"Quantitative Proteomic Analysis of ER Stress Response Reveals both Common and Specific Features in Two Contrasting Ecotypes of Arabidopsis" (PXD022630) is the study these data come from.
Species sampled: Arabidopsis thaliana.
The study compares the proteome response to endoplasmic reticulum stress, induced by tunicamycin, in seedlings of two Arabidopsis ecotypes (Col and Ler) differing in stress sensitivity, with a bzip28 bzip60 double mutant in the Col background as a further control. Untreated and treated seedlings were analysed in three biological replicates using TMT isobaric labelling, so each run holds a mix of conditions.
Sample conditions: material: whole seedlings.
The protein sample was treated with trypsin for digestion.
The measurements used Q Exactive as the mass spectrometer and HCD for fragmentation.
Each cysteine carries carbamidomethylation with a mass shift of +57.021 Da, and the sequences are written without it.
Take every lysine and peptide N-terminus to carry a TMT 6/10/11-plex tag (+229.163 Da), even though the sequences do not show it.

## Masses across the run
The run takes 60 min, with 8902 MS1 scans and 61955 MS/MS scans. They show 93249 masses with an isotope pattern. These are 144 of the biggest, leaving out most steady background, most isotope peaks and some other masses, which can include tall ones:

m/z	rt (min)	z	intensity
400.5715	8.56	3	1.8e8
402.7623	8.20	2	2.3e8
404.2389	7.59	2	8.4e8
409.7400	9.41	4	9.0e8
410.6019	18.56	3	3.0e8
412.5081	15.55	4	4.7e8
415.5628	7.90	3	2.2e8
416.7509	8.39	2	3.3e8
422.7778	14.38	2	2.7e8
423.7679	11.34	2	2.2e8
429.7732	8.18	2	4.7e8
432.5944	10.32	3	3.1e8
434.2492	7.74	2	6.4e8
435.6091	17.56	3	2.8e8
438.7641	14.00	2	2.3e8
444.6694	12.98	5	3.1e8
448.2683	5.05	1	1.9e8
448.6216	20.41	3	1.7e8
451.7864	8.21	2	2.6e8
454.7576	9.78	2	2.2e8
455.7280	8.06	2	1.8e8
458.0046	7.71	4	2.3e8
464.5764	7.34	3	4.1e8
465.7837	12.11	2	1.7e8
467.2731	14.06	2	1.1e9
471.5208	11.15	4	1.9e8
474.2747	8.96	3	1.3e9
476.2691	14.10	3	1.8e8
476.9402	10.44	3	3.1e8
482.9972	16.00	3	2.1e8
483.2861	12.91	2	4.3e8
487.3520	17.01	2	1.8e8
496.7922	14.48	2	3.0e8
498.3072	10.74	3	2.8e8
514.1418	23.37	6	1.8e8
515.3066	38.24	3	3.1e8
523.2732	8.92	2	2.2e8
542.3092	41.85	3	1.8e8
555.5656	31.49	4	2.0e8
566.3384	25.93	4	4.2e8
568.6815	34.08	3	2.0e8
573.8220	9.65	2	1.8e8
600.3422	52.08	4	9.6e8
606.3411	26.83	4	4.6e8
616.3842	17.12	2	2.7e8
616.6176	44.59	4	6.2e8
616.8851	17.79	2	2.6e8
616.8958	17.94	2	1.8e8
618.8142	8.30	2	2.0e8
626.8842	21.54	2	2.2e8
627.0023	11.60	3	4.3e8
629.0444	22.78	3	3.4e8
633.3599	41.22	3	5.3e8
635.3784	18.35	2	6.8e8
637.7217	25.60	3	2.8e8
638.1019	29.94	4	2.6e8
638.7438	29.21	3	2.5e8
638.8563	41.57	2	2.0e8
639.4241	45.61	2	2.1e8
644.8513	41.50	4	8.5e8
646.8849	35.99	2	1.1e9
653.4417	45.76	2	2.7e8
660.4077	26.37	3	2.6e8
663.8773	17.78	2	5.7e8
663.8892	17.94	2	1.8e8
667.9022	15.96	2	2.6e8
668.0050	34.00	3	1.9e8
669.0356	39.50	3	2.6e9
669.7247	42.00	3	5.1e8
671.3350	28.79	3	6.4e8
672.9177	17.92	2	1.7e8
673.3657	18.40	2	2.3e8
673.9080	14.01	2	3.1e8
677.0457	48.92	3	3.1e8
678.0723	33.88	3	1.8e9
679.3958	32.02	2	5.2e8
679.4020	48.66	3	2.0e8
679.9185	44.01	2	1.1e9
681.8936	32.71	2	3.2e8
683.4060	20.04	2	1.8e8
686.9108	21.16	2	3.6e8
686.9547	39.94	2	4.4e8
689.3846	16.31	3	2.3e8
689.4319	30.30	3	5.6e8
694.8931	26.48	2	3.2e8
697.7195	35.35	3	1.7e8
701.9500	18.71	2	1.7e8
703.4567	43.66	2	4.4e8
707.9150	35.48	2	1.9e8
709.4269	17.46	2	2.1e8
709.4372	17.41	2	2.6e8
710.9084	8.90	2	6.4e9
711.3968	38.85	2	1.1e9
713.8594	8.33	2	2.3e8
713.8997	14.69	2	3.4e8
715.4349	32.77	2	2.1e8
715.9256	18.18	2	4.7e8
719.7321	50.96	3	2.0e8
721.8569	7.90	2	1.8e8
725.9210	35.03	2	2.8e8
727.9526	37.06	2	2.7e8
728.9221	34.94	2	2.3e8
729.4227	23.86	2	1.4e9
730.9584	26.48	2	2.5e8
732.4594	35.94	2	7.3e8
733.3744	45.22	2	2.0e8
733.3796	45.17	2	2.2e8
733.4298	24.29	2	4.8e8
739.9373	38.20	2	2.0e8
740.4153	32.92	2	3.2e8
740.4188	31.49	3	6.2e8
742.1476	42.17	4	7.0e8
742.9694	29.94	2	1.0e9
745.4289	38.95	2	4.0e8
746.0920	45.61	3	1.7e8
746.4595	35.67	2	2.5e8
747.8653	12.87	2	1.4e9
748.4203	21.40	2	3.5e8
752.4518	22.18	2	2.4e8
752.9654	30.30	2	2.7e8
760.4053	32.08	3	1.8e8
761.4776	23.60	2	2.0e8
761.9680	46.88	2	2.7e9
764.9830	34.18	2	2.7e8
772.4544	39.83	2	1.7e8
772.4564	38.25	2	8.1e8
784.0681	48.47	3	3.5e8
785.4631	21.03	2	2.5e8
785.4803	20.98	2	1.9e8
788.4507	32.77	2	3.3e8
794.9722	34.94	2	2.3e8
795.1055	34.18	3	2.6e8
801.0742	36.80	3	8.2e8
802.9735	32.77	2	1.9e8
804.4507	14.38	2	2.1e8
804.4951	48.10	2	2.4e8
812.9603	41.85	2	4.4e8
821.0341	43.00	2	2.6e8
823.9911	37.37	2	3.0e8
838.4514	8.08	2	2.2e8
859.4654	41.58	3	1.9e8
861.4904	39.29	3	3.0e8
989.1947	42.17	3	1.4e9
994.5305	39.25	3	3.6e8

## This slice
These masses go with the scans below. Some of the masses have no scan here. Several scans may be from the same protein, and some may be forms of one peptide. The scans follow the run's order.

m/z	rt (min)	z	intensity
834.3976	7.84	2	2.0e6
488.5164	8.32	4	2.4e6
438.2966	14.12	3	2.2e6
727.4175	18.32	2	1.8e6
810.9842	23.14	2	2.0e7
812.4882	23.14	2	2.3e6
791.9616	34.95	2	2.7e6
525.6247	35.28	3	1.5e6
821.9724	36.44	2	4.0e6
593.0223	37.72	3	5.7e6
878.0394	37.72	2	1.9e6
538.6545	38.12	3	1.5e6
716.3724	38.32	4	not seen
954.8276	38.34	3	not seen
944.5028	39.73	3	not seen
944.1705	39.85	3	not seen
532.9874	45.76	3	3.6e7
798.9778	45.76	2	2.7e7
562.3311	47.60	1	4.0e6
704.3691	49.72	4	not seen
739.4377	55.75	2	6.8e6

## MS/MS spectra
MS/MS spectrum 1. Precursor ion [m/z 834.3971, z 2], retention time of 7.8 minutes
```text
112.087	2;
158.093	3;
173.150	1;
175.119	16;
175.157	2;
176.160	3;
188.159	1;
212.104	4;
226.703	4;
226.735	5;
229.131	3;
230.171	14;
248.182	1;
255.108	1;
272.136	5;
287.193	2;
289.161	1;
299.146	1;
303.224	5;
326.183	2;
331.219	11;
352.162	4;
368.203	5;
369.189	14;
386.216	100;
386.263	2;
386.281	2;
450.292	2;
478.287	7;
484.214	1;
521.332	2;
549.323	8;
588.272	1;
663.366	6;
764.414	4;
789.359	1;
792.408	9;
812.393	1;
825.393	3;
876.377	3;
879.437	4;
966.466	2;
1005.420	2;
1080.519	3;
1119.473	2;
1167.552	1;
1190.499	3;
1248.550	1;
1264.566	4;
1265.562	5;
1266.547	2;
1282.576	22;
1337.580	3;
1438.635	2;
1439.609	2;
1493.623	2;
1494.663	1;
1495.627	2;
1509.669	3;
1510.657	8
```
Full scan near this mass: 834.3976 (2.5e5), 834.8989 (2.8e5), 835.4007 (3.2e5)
Explained peaks: 175.119 (y1) | 289.161 (y2) | 386.216 (y3) | 588.272 (y5) | 789.359 (y7) | 876.377 (y8) | 1005.420 (y9) | 1119.473 (y10) | 1190.499 (y11) | 1337.580 (y12) | 331.219 (b1) | 478.287 (b2) | 549.323 (b3) | 663.366 (b4) | 792.408 (b5) | 879.437 (b6) | 966.466 (b7) | 1080.519 (b8) | 1167.552 (b9) | 1282.576 (b10) | 158.093 (y1-NH3) | 272.136 (y2-NH3) | 368.203 (y3-H2O) | 369.189 (y3-NH3) | 484.214 (y4-NH3) | 1264.566 (b10-H2O) | 1265.562 (b10-NH3) | 303.224 (a1) | 450.292 (a2) | 521.332 (a3) | 764.414 (a5) | 825.393 (precursor-H2O++) | 212.104 (internal-PN) | 112.087 (immonium R-NH3) | 230.171 (tag ion) | 1266.547 (b10-NH3 13C)
Suggested sequence: TFANESSNSDPNR
Probability correct: 90%
Competing matches: none

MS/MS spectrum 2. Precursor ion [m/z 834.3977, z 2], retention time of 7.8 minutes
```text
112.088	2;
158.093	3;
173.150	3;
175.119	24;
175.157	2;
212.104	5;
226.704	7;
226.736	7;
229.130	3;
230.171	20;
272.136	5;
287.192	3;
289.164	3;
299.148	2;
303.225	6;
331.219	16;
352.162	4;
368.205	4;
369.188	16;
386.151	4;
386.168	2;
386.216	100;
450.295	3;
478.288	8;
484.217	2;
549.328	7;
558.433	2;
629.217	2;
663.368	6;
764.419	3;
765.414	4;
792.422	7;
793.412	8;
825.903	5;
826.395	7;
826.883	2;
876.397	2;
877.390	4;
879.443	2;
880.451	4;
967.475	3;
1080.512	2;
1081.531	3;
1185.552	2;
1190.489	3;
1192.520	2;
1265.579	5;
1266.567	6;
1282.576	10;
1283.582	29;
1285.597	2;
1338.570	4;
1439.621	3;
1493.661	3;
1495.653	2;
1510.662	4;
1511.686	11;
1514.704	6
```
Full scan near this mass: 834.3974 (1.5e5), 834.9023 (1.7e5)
The same precursor as scan 1 and at about the same time. The peaks in common include scan 1's b6, b8, b10, y1, y2, y3, y8 and y11.
Explained peaks: 175.119 (y1) | 289.164 (y2) | 386.216 (y3) | 876.397 (y8) | 1190.489 (y11) | 331.219 (b1) | 478.288 (b2) | 549.328 (b3) | 663.368 (b4) | 792.422 (b5) | 879.443 (b6) | 1080.512 (b8) | 1282.576 (b10) | 1493.661 (b12) | 158.093 (y1-NH3) | 272.136 (y2-NH3) | 368.205 (y3-H2O) | 369.188 (y3-NH3) | 484.217 (y4-NH3) | 386.168 (y7-H2O++) | 1265.579 (b10-NH3) | 303.225 (a1) | 450.295 (a2) | 764.419 (a5) | 825.903 (precursor-NH3++) | 212.104 (internal-PN) | 112.088 (immonium R-NH3) | 230.171 (tag ion) | 826.395 (precursor-NH3++ 13C) | 826.883 (precursor-NH3++ 13C2) | 1081.531 (b8 13C) | 1266.567 (b10-NH3 13C)
Suggested sequence: TFANESSNSDPNR
Probability correct: 90%
Competing matches: none

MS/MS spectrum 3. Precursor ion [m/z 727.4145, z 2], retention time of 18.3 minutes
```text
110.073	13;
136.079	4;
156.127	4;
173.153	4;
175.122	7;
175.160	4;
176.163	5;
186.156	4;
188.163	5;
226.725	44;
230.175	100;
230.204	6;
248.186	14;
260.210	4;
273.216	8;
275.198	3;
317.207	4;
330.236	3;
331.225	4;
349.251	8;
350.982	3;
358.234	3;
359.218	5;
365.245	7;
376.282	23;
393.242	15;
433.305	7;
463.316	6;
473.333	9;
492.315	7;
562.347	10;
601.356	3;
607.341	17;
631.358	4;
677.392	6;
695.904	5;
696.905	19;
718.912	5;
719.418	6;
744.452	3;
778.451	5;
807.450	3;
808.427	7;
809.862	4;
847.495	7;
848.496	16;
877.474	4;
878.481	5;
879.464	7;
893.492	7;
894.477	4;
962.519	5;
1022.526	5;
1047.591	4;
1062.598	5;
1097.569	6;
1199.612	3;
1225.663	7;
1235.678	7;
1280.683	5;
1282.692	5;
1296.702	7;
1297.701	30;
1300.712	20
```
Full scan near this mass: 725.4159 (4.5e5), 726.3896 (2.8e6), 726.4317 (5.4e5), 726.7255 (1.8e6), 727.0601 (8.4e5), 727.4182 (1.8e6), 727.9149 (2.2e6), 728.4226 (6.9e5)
Explained peaks: 376.282 (y1) | 433.305 (y2) | 562.347 (y3) | 677.392 (y4) | 847.495 (y6) | 962.519 (y7) | 393.242 (b1) | 492.315 (b2) | 607.341 (b3) | 365.245 (a1) | 718.912 (precursor-NH3++) | 136.079 (immonium Y) | 230.175 (tag ion) | 719.418 (precursor-NH3++ 13C)
Suggested sequence: YVDGLDEGK
Probability correct: 99%
Competing matches: none

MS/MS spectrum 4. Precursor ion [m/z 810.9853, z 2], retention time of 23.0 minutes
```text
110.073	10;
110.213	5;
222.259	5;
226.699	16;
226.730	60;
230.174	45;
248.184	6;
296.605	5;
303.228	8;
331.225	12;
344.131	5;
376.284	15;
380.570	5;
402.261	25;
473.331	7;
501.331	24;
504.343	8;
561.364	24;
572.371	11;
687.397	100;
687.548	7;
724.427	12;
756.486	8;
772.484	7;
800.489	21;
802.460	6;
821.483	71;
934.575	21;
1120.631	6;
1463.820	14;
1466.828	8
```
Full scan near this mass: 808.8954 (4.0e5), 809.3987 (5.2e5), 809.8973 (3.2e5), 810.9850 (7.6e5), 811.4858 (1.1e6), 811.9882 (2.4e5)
Explained peaks: 376.284 (y1) | 504.343 (y3) | 561.364 (y4) | 724.427 (y5) | 821.483 (y6) | 934.575 (y7) | 1120.631 (y9) | 331.225 (b1) | 402.261 (b2) | 501.331 (b3) | 572.371 (b4) | 687.397 (b5) | 800.489 (b6) | 303.228 (a1) | 473.331 (a3) | 772.484 (a6) | 802.460 (precursor-NH3++) | 230.174 (tag ion)
Suggested sequence: TAVADIPYGGAK
Probability correct: 99%
Competing matches: none

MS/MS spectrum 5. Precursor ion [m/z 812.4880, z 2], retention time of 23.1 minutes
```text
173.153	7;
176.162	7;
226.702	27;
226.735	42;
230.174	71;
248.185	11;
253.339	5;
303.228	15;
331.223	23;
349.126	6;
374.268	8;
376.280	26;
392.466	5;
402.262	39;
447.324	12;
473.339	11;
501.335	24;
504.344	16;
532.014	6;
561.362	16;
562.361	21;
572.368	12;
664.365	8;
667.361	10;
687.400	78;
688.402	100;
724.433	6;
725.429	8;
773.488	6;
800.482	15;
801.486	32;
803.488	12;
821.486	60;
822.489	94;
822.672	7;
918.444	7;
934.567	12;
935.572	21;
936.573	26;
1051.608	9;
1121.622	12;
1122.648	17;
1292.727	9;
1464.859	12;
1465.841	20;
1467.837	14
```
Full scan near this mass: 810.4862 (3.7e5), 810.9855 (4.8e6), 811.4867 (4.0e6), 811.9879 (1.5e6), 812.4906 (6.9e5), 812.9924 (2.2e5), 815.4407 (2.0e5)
Explained peaks: 376.280 (y1) | 447.324 (y2) | 504.344 (y3) | 561.362 (y4) | 724.433 (y5) | 821.486 (y6) | 934.567 (y7) | 331.223 (b1) | 402.262 (b2) | 501.335 (b3) | 572.368 (b4) | 687.400 (b5) | 800.482 (b6) | 303.228 (a1) | 374.268 (a2) | 473.339 (a3) | 230.174 (tag ion) | 562.361 (y4 13C) | 688.402 (b5 13C) | 725.429 (y5 13C) | 801.486 (b6 13C) | 822.489 (y6 13C) | 935.572 (y7 13C) | 936.573 (y7 13C2)
Suggested sequence: TAVADIPYGGAK as its M+3 isotope
Probability correct: 99%
Competing matches: none

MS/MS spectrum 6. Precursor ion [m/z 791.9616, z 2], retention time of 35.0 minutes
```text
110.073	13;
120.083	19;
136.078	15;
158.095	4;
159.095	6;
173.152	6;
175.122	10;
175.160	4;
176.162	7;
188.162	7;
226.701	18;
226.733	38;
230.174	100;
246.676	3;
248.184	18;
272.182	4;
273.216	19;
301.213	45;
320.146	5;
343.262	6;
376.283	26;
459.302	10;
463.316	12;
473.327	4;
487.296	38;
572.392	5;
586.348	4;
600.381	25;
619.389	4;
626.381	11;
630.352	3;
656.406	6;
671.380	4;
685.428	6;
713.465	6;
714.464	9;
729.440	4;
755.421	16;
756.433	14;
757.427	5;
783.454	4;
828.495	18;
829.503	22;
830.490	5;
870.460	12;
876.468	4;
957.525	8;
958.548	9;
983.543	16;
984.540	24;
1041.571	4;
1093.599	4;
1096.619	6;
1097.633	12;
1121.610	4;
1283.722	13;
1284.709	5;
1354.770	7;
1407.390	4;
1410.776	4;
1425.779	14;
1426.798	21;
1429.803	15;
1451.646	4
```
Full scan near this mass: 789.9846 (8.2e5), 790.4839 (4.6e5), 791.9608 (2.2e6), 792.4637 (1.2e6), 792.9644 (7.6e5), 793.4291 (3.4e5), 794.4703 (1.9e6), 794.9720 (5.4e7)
Explained peaks: 376.283 (y1) | 463.316 (y2) | 626.381 (y3) | 755.421 (y4) | 870.460 (y5) | 983.543 (y6) | 1096.619 (y7) | 301.213 (b1) | 487.296 (b2) | 600.381 (b3) | 713.465 (b4) | 828.495 (b5) | 273.216 (a1) | 459.302 (a2) | 572.392 (a3) | 783.454 (precursor-NH3++) | 136.078 (immonium Y) | 159.095 (immonium W) | 230.174 (tag ion) | 756.433 (y4 13C) | 757.427 (y4 13C2)
Suggested sequence: AWILDEYSK
Probability correct: 99%
Competing matches: none

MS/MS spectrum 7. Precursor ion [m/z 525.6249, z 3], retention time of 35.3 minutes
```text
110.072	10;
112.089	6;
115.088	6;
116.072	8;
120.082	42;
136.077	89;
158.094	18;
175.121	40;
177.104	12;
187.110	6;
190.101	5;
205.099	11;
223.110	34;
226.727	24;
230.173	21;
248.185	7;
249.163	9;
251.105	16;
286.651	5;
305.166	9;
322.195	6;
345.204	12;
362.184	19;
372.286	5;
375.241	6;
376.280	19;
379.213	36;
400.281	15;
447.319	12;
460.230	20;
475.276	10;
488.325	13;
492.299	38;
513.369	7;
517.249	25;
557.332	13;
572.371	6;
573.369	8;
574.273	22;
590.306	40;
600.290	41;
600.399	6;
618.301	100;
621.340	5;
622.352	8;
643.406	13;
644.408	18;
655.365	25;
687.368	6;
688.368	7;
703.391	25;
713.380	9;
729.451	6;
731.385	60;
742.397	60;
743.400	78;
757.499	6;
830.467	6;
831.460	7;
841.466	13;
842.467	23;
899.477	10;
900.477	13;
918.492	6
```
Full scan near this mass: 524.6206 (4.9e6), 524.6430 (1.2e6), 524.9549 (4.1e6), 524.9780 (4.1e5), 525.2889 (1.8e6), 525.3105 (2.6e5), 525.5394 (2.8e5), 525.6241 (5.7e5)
Explained peaks: 175.121 (y1) | 322.195 (y2) | 379.213 (y3) | 492.299 (y4) | 655.365 (y5) | 742.397 (y6) | 841.466 (y7) | 345.204 (b1) | 460.230 (b2) | 517.249 (b3) | 618.301 (b4) | 731.385 (b5) | 158.094 (y1-NH3) | 305.166 (y2-NH3) | 362.184 (y3-NH3) | 475.276 (y4-NH3) | 600.290 (b4-H2O) | 713.380 (b5-H2O) | 899.477 (b7-H2O) | 590.306 (a4) | 703.391 (a5) | 177.104 (internal-GF-CO) | 187.110 (internal-VS) | 205.099 (internal-GF) | 223.110 (internal-SY-CO) | 251.105 (internal-SY) | 112.089 (immonium R-NH3) | 120.082 (immonium F) | 136.077 (immonium Y) | 230.173 (tag ion) | 743.400 (y6 13C) | 842.467 (y7 13C) | 900.477 (b7-H2O 13C)
Suggested sequence: DDGTLVSYIGFR as its M+3 isotope
Probability correct: 99%
Competing matches: none

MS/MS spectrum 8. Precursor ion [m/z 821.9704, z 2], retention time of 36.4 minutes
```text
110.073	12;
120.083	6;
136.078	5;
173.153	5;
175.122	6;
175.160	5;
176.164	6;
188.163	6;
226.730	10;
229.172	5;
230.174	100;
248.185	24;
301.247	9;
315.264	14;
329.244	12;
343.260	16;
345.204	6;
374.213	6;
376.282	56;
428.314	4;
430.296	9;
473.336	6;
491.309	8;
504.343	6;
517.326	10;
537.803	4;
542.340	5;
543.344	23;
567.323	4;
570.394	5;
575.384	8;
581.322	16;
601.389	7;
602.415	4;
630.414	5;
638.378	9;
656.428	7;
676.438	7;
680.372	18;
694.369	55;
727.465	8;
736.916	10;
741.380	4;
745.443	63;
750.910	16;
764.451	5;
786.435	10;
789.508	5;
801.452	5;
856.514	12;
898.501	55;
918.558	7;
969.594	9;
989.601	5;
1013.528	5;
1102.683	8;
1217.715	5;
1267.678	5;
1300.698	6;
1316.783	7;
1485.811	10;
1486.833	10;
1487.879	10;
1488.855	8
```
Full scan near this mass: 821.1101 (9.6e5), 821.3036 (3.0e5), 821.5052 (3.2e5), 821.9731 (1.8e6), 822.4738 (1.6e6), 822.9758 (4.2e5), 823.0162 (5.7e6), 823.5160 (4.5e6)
Explained peaks: 376.282 (y1) | 491.309 (y2) | 638.378 (y3) | 801.452 (y4) | 898.501 (y5) | 1013.528 (y6) | 1300.698 (y9) | 343.260 (b1) | 430.296 (b2) | 517.326 (b3) | 630.414 (b4) | 745.443 (b5) | 1267.678 (b9) | 315.264 (a1) | 602.415 (a4) | 120.083 (immonium F) | 136.078 (immonium Y) | 230.174 (tag ion)
Suggested sequence: LSSLDPYFDK
Probability correct: 99%
Competing matches: none

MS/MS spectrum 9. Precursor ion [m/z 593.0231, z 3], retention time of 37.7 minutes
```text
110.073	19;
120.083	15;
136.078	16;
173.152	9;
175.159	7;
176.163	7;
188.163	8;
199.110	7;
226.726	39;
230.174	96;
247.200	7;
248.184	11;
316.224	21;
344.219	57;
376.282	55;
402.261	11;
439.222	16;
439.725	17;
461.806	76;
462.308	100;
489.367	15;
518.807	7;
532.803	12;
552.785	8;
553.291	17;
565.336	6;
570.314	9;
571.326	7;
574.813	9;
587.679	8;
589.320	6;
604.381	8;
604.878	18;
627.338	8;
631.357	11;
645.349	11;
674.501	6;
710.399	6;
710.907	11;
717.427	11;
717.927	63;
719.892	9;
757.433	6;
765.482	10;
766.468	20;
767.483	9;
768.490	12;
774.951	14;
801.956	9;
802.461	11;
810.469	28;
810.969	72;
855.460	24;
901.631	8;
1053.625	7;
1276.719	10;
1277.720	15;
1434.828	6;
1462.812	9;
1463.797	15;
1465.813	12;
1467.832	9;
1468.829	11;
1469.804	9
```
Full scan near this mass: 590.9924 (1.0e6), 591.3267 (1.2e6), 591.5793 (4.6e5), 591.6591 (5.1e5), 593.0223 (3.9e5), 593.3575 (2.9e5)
Explained peaks: no assignments
Suggested sequence: no reliable match

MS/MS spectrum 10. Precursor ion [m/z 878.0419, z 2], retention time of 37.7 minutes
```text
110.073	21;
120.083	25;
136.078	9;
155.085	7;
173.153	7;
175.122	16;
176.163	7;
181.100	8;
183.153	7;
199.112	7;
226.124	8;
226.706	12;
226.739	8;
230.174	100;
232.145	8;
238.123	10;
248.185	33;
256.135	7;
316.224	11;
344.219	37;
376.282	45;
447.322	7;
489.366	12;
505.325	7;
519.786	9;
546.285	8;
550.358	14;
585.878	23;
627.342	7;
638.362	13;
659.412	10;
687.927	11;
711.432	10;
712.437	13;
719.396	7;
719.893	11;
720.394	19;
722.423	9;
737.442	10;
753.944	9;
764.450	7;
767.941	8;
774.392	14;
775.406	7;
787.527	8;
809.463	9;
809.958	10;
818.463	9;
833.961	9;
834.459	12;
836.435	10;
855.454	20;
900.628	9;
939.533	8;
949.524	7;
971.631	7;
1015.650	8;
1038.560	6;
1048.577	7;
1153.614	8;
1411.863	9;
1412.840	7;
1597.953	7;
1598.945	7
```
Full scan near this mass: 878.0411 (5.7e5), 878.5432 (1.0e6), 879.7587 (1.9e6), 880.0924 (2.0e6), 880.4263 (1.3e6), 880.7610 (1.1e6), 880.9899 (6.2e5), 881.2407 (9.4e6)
Explained peaks: 376.282 (y1) | 489.366 (y2) | 787.527 (y5) | 900.628 (y6) | 1015.650 (y7) | 1411.863 (y11) | 344.219 (b1) | 627.342 (b4) | 855.454 (b6) | 1153.614 (b9) | 722.423 (b5-H2O) | 316.224 (a1) | 230.174 (tag ion)
Suggested sequence: NPEGIDINALIK
Probability correct: 99%
Competing matches: none

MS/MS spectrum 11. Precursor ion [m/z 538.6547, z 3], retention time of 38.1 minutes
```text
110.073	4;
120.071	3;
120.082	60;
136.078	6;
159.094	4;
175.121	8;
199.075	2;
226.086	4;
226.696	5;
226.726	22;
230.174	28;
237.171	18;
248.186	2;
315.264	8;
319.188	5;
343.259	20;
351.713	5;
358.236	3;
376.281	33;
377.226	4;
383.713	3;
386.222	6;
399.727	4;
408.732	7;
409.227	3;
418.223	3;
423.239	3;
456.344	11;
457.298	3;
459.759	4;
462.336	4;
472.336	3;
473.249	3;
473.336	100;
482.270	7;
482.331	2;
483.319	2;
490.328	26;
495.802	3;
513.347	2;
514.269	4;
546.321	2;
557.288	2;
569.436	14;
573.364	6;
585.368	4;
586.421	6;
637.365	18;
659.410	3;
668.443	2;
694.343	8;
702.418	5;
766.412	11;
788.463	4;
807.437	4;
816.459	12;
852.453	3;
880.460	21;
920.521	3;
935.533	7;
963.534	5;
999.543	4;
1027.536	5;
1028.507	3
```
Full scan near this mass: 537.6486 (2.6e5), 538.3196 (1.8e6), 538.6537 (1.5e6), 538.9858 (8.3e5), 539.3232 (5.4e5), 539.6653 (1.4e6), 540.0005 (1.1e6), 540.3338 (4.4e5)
Explained peaks: 376.281 (y1) | 473.336 (y2) | 237.171 (y2++) | 586.421 (y3) | 343.259 (b1) | 490.328 (b2) | 637.365 (b3) | 766.412 (b4) | 880.460 (b5) | 1027.536 (b6) | 573.364 (b3-CH4SO) | 702.418 (b4-CH4SO) | 816.459 (b5-CH4SO) | 963.534 (b6-CH4SO) | 315.264 (a1) | 462.336 (a2) | 852.453 (a5) | 999.543 (a6) | 120.082 (immonium F) | 230.174 (tag ion)
Suggested sequence: IFM[Oxidation]ENFLPK as its M+1 isotope
Probability correct: 99%
Competing matches: none

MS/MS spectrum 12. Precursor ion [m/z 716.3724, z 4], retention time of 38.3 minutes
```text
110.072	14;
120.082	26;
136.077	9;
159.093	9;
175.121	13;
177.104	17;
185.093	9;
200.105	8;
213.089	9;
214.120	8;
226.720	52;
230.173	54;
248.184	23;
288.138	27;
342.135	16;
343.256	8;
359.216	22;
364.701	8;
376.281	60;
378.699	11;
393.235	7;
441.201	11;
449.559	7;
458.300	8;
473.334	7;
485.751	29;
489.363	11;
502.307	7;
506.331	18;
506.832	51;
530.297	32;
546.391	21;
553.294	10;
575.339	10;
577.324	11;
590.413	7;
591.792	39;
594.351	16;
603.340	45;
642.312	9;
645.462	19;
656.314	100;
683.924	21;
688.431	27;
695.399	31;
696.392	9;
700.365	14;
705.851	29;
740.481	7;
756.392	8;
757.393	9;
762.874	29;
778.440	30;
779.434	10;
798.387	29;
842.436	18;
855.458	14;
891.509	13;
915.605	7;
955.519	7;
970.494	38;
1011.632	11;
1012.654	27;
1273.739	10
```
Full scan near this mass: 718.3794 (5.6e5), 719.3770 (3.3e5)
Explained peaks: 376.281 (y1) | 594.351 (y2) | 695.399 (y3) | 842.436 (y4) | 955.519 (y5) | 393.235 (b1) | 530.297 (b2) | 756.392 (b4) | 378.699 (b4++) | 855.458 (b5) | 970.494 (b6) | 485.751 (b6++) | 591.792 (b8++) | 656.314 (b9++) | 705.851 (b10++) | 762.874 (b11++) | 798.387 (b12++) | 577.324 (y2-NH3) | 778.440 (y4-CH4SO) | 502.307 (a2) | 700.365 (precursor-CH4SO++++) | 185.093 (internal-DP-CO) | 200.105 (internal-AQ) | 213.089 (internal-DP) | 214.120 (internal-VN) | 342.135 (internal-PDE) | 441.201 (internal-PEVD) | 110.072 (immonium H) | 136.077 (immonium Y) | 159.093 (immonium W) | 230.173 (tag ion) | 696.392 (y3 13C) | 779.434 (y4-CH4SO 13C)
Suggested sequence: YHPEVDPDEVNALAQLM[Oxidation]TW[Dioxidation]K
Probability correct: 90%
Competing matches: none

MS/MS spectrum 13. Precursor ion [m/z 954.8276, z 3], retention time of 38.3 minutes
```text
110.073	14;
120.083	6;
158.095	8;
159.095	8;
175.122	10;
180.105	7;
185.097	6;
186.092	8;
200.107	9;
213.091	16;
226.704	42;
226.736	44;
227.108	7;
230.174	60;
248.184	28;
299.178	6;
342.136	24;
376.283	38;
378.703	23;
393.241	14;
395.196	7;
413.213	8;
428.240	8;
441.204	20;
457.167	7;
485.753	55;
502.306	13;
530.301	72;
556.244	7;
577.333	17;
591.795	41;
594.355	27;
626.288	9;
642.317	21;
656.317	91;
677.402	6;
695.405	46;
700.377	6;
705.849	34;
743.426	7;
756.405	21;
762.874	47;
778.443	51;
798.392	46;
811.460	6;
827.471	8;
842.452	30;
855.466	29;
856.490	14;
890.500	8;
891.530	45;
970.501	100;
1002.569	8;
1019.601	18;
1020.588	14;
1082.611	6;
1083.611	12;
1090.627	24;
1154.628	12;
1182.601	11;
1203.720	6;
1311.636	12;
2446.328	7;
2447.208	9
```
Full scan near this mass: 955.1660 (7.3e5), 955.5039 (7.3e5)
The same neutral mass as scan 12, at another charge and at about the same time. Shared peaks include scan 12's b9++, b10++, b11++, b12++, y1, y2, y3 and y4.
Explained peaks: 376.283 (y1) | 594.355 (y2) | 695.405 (y3) | 842.452 (y4) | 1154.628 (y7) | 393.241 (b1) | 530.301 (b2) | 756.405 (b4) | 378.703 (b4++) | 855.466 (b5) | 428.240 (b5++) | 970.501 (b6) | 485.753 (b6++) | 1182.601 (b8) | 591.795 (b8++) | 1311.636 (b9) | 656.317 (b9++) | 705.849 (b10++) | 762.874 (b11++) | 798.392 (b12++) | 577.333 (y2-NH3) | 677.402 (y3-H2O) | 778.443 (y4-CH4SO) | 413.213 (y4-NH3++) | 891.530 (y5-CH4SO) | 1019.601 (y6-CH4SO) | 1090.627 (y7-CH4SO) | 1203.720 (y8-CH4SO) | 502.306 (a2) | 827.471 (a5) | 158.095 (internal-NA-CO) | 185.097 (internal-DP-CO) | 186.092 (internal-NA) | 200.107 (internal-AQ) | 213.091 (internal-DP) | 227.108 (internal-PE) | 299.178 (internal-NAL) | 342.136 (internal-PDE) | 441.204 (internal-PEVD) | 457.167 (internal-DPDE) | 626.288 (internal-PDEVNA) | 110.073 (immonium H) | 159.095 (immonium W) | 230.174 (tag ion) | 1020.588 (y6-CH4SO 13C)
Suggested sequence: YHPEVDPDEVNALAQLM[Oxidation]TW[Dioxidation]K
Probability correct: 90%
Competing matches: none

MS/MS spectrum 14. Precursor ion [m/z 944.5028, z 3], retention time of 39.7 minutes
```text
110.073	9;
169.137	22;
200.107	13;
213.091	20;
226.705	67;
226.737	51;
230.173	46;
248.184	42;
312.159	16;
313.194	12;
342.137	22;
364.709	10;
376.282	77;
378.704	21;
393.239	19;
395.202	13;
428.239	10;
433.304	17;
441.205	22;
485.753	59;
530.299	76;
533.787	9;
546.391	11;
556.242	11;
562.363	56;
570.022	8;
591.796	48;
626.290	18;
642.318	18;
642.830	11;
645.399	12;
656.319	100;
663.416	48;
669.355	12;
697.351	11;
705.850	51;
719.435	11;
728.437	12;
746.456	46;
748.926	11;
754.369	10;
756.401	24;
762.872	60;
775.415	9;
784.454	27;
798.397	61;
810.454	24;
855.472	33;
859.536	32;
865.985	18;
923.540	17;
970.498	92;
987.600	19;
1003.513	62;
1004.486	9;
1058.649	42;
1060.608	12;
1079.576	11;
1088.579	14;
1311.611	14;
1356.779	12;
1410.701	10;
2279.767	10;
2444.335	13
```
Explained peaks: 376.282 (y1) | 562.363 (y2) | 663.416 (y3) | 810.454 (y4) | 923.540 (y5) | 393.239 (b1) | 530.299 (b2) | 756.401 (b4) | 378.704 (b4++) | 855.472 (b5) | 428.239 (b5++) | 970.498 (b6) | 485.753 (b6++) | 591.796 (b8++) | 656.319 (b9++) | 1410.701 (b10) | 705.850 (b10++) | 762.872 (b11++) | 798.397 (b12++) | 645.399 (y3-H2O) | 746.456 (y4-CH4SO) | 859.536 (y5-CH4SO) | 987.600 (y6-CH4SO) | 1058.649 (y7-CH4SO) | 754.369 (b11-NH3++) | 200.107 (internal-AQ) | 213.091 (internal-DP) | 312.159 (internal-VDP) | 313.194 (internal-LAQ) | 342.137 (internal-PDE) | 441.205 (internal-PEVD) | 626.290 (internal-PDEVNA) | 110.073 (immonium H) | 230.173 (tag ion)
Suggested sequence: YHPEVDPDEVNALAQLM[Oxidation]TWK as its M+1 isotope
Probability correct: 95%
Competing matches: none

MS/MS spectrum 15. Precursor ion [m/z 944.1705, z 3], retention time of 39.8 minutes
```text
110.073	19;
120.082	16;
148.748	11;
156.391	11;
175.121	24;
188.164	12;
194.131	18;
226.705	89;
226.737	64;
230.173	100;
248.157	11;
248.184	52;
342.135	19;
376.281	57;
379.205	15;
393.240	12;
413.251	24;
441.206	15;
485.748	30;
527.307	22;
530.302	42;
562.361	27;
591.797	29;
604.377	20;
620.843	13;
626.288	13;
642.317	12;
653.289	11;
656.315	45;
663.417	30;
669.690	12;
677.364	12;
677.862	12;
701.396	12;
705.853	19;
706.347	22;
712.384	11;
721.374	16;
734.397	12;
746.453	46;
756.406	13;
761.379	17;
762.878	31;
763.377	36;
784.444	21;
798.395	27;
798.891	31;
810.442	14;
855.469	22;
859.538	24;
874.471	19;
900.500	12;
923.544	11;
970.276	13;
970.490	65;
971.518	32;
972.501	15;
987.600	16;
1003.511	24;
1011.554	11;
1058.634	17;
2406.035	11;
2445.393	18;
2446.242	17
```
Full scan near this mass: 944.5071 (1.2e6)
Against scan 12, this peptide measures about 31.97 Da lighter. The peaks in common include scan 12's b6, b6++, b8++, b9++, b10++, b11++, b12++ and y1. Shifted by that mass: that scan's y3 to 663.417, y5 to 923.544.
Explained peaks: 376.281 (y1) | 562.361 (y2) | 663.417 (y3) | 810.442 (y4) | 923.544 (y5) | 393.240 (b1) | 530.302 (b2) | 756.406 (b4) | 855.469 (b5) | 970.490 (b6) | 485.748 (b6++) | 591.797 (b8++) | 656.315 (b9++) | 705.853 (b10++) | 762.878 (b11++) | 798.395 (b12++) | 746.453 (y4-CH4SO) | 859.538 (y5-CH4SO) | 987.600 (y6-CH4SO) | 1058.634 (y7-CH4SO) | 342.135 (internal-PDE) | 441.206 (internal-PEVD) | 626.288 (internal-PDEVNA) | 653.289 (internal-PEVDPD) | 110.073 (immonium H) | 230.173 (tag ion) | 706.347 (b10++ 13C) | 763.377 (b11++ 13C) | 798.891 (b12++ 13C)
Suggested sequence: YHPEVDPDEVNALAQLM[Oxidation]TWK
Probability correct: 99%
Competing matches: none

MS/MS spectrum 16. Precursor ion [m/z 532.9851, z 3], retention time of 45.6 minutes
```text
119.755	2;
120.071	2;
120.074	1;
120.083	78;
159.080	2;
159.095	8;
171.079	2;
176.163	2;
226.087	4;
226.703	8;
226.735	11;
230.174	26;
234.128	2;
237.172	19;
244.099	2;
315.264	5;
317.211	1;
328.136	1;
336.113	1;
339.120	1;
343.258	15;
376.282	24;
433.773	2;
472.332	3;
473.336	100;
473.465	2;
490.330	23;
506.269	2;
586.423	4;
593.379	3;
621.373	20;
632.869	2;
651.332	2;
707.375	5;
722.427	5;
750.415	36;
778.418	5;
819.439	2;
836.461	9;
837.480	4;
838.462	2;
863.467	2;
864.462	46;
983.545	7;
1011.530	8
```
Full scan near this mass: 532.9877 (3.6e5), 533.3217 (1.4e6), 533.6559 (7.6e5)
Explained peaks: 376.282 (y1) | 473.336 (y2) | 237.172 (y2++) | 586.423 (y3) | 343.258 (b1) | 490.330 (b2) | 621.373 (b3) | 750.415 (b4) | 864.462 (b5) | 1011.530 (b6) | 315.264 (a1) | 593.379 (a3) | 722.427 (a4) | 836.461 (a5) | 983.545 (a6) | 226.087 (internal-EN-H2O) | 244.099 (internal-EN) | 120.083 (immonium F) | 230.174 (tag ion)
Suggested sequence: IFMENFLPK
Probability correct: 99%
Competing matches: none

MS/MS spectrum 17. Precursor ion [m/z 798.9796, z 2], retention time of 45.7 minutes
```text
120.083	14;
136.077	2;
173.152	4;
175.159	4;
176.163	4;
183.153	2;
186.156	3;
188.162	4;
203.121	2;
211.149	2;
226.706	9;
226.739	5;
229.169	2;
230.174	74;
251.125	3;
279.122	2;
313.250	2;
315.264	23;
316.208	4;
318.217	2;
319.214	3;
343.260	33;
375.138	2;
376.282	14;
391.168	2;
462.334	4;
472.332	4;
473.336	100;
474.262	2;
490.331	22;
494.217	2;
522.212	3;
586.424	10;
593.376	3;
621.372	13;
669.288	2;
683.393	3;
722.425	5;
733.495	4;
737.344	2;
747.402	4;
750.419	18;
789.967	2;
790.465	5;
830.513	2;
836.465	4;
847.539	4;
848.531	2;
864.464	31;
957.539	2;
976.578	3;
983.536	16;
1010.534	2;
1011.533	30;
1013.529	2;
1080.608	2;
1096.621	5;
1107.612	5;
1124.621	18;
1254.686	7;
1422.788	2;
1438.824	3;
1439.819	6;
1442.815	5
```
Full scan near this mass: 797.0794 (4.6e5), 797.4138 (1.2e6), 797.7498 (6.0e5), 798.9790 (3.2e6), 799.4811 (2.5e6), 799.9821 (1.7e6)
The same neutral mass as scan 16, in a different charge state and at about the same time. The peaks in common include scan 16's b2, b3, b4, b5, b6, y1, y2 and y3.
Explained peaks: 376.282 (y1) | 473.336 (y2) | 586.424 (y3) | 733.495 (y4) | 847.539 (y5) | 976.578 (y6) | 1254.686 (y8) | 343.260 (b1) | 490.331 (b2) | 621.372 (b3) | 750.419 (b4) | 864.464 (b5) | 1011.533 (b6) | 1124.621 (b7) | 830.513 (y5-NH3) | 315.264 (a1) | 462.334 (a2) | 593.376 (a3) | 722.425 (a4) | 836.465 (a5) | 983.536 (a6) | 1096.621 (a7) | 789.967 (precursor-H2O++) | 790.465 (precursor-NH3++) | 183.153 (internal-LP-CO) | 211.149 (internal-LP) | 251.125 (internal-FM-CO) | 279.122 (internal-FM) | 375.138 (internal-MEN) | 391.168 (internal-ENF) | 522.212 (internal-FMEN) | 120.083 (immonium F) | 230.174 (tag ion) | 848.531 (y5 13C)
Suggested sequence: IFMENFLPK
Probability correct: 99%
Competing matches: none

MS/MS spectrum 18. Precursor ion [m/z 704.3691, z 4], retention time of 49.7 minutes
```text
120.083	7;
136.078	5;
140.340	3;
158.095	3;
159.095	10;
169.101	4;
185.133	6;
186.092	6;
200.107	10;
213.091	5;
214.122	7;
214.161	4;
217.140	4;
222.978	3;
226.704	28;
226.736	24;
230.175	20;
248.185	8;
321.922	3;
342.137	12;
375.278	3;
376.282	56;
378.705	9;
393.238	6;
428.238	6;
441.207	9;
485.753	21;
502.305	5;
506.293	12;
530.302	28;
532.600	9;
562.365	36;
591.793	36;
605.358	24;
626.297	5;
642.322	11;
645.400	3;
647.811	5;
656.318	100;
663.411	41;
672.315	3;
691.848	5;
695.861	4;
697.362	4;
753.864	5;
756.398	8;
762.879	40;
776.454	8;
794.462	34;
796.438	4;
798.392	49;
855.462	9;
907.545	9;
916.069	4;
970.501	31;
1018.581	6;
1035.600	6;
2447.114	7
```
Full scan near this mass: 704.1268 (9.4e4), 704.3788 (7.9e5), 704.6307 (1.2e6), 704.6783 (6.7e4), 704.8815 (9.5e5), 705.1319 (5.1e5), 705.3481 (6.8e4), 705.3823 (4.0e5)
Against scan 15, the neutral mass is about 16.04 Da lighter. Shared peaks include scan 15's b6++, b8++, b9++, b11++, b12++, y1, y2 and y3.
Explained peaks: 376.282 (y1) | 562.365 (y2) | 663.411 (y3) | 794.462 (y4) | 907.545 (y5) | 1035.600 (y6) | 393.238 (b1) | 530.302 (b2) | 756.398 (b4) | 378.705 (b4++) | 855.462 (b5) | 428.238 (b5++) | 970.501 (b6) | 485.753 (b6++) | 591.793 (b8++) | 656.318 (b9++) | 762.879 (b11++) | 798.392 (b12++) | 645.400 (y3-H2O) | 776.454 (y4-H2O) | 1018.581 (y6-NH3) | 753.864 (b11-H2O++) | 502.305 (a2) | 158.095 (internal-NA-CO) | 185.133 (internal-AL) | 186.092 (internal-NA) | 200.107 (internal-AQ) | 213.091 (internal-DP) | 214.122 (internal-VN) | 342.137 (internal-PDE) | 441.207 (internal-PEVD) | 626.297 (internal-PDEVNA) | 136.078 (immonium Y) | 159.095 (immonium W) | 230.175 (tag ion)
Suggested sequence: YHPEVDPDEVNALAQLMTWK
Probability correct: 90%
Competing matches: none

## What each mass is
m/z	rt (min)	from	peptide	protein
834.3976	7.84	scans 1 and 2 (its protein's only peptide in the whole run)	TFANESSNSDPNR	TFIIB1 (rests on one peptide)
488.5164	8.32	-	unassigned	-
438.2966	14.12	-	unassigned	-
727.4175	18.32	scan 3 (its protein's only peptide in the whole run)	YVDGLDEGK	GH3.17 (rests on one peptide)
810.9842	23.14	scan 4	TAVADIPYGGAK	GDH2
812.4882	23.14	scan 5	TAVADIPYGGAK as its M+3 isotope	GDH2
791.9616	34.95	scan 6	AWILDEYSK	GDH2 (or a close relative)
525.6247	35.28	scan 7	DDGTLVSYIGFR as its M+3 isotope	GDH2
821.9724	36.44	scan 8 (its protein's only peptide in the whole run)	LSSLDPYFDK	RGP2 (rests on one peptide)
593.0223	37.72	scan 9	unassigned	-
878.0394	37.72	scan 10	NPEGIDINALIK	GDH2
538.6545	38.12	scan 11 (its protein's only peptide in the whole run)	IFM[Oxidation]ENFLPK as its M+1 isotope	CGS1 (rests on one peptide)
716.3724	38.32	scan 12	YHPEVDPDEVNALAQLM[Oxidation]TW[Dioxidation]K	GDH2 (or a close relative)
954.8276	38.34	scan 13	YHPEVDPDEVNALAQLM[Oxidation]TW[Dioxidation]K	GDH2 (or a close relative)
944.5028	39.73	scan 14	YHPEVDPDEVNALAQLM[Oxidation]TWK as its M+1 isotope	GDH2 (or a close relative)
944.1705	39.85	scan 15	YHPEVDPDEVNALAQLM[Oxidation]TWK	GDH2 (or a close relative)
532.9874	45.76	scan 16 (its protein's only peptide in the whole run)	IFMENFLPK	CGS1 (rests on one peptide)
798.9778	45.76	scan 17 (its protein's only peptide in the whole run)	IFMENFLPK	CGS1 (rests on one peptide)
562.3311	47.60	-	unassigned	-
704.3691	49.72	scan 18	YHPEVDPDEVNALAQLMTWK	GDH2 (or a close relative)
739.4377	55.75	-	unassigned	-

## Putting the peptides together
- Scans 4, 5, 6, 7, 10, 12, 13, 14, 15 and 18: 5 peptides of Glutamate dehydrogenase 2 (GDH2, Q38946). These scans cover residues 44-55, 71-102, 151-159 and 244-255 of its 411 residues. 2 of the peptides could also come from a close relative.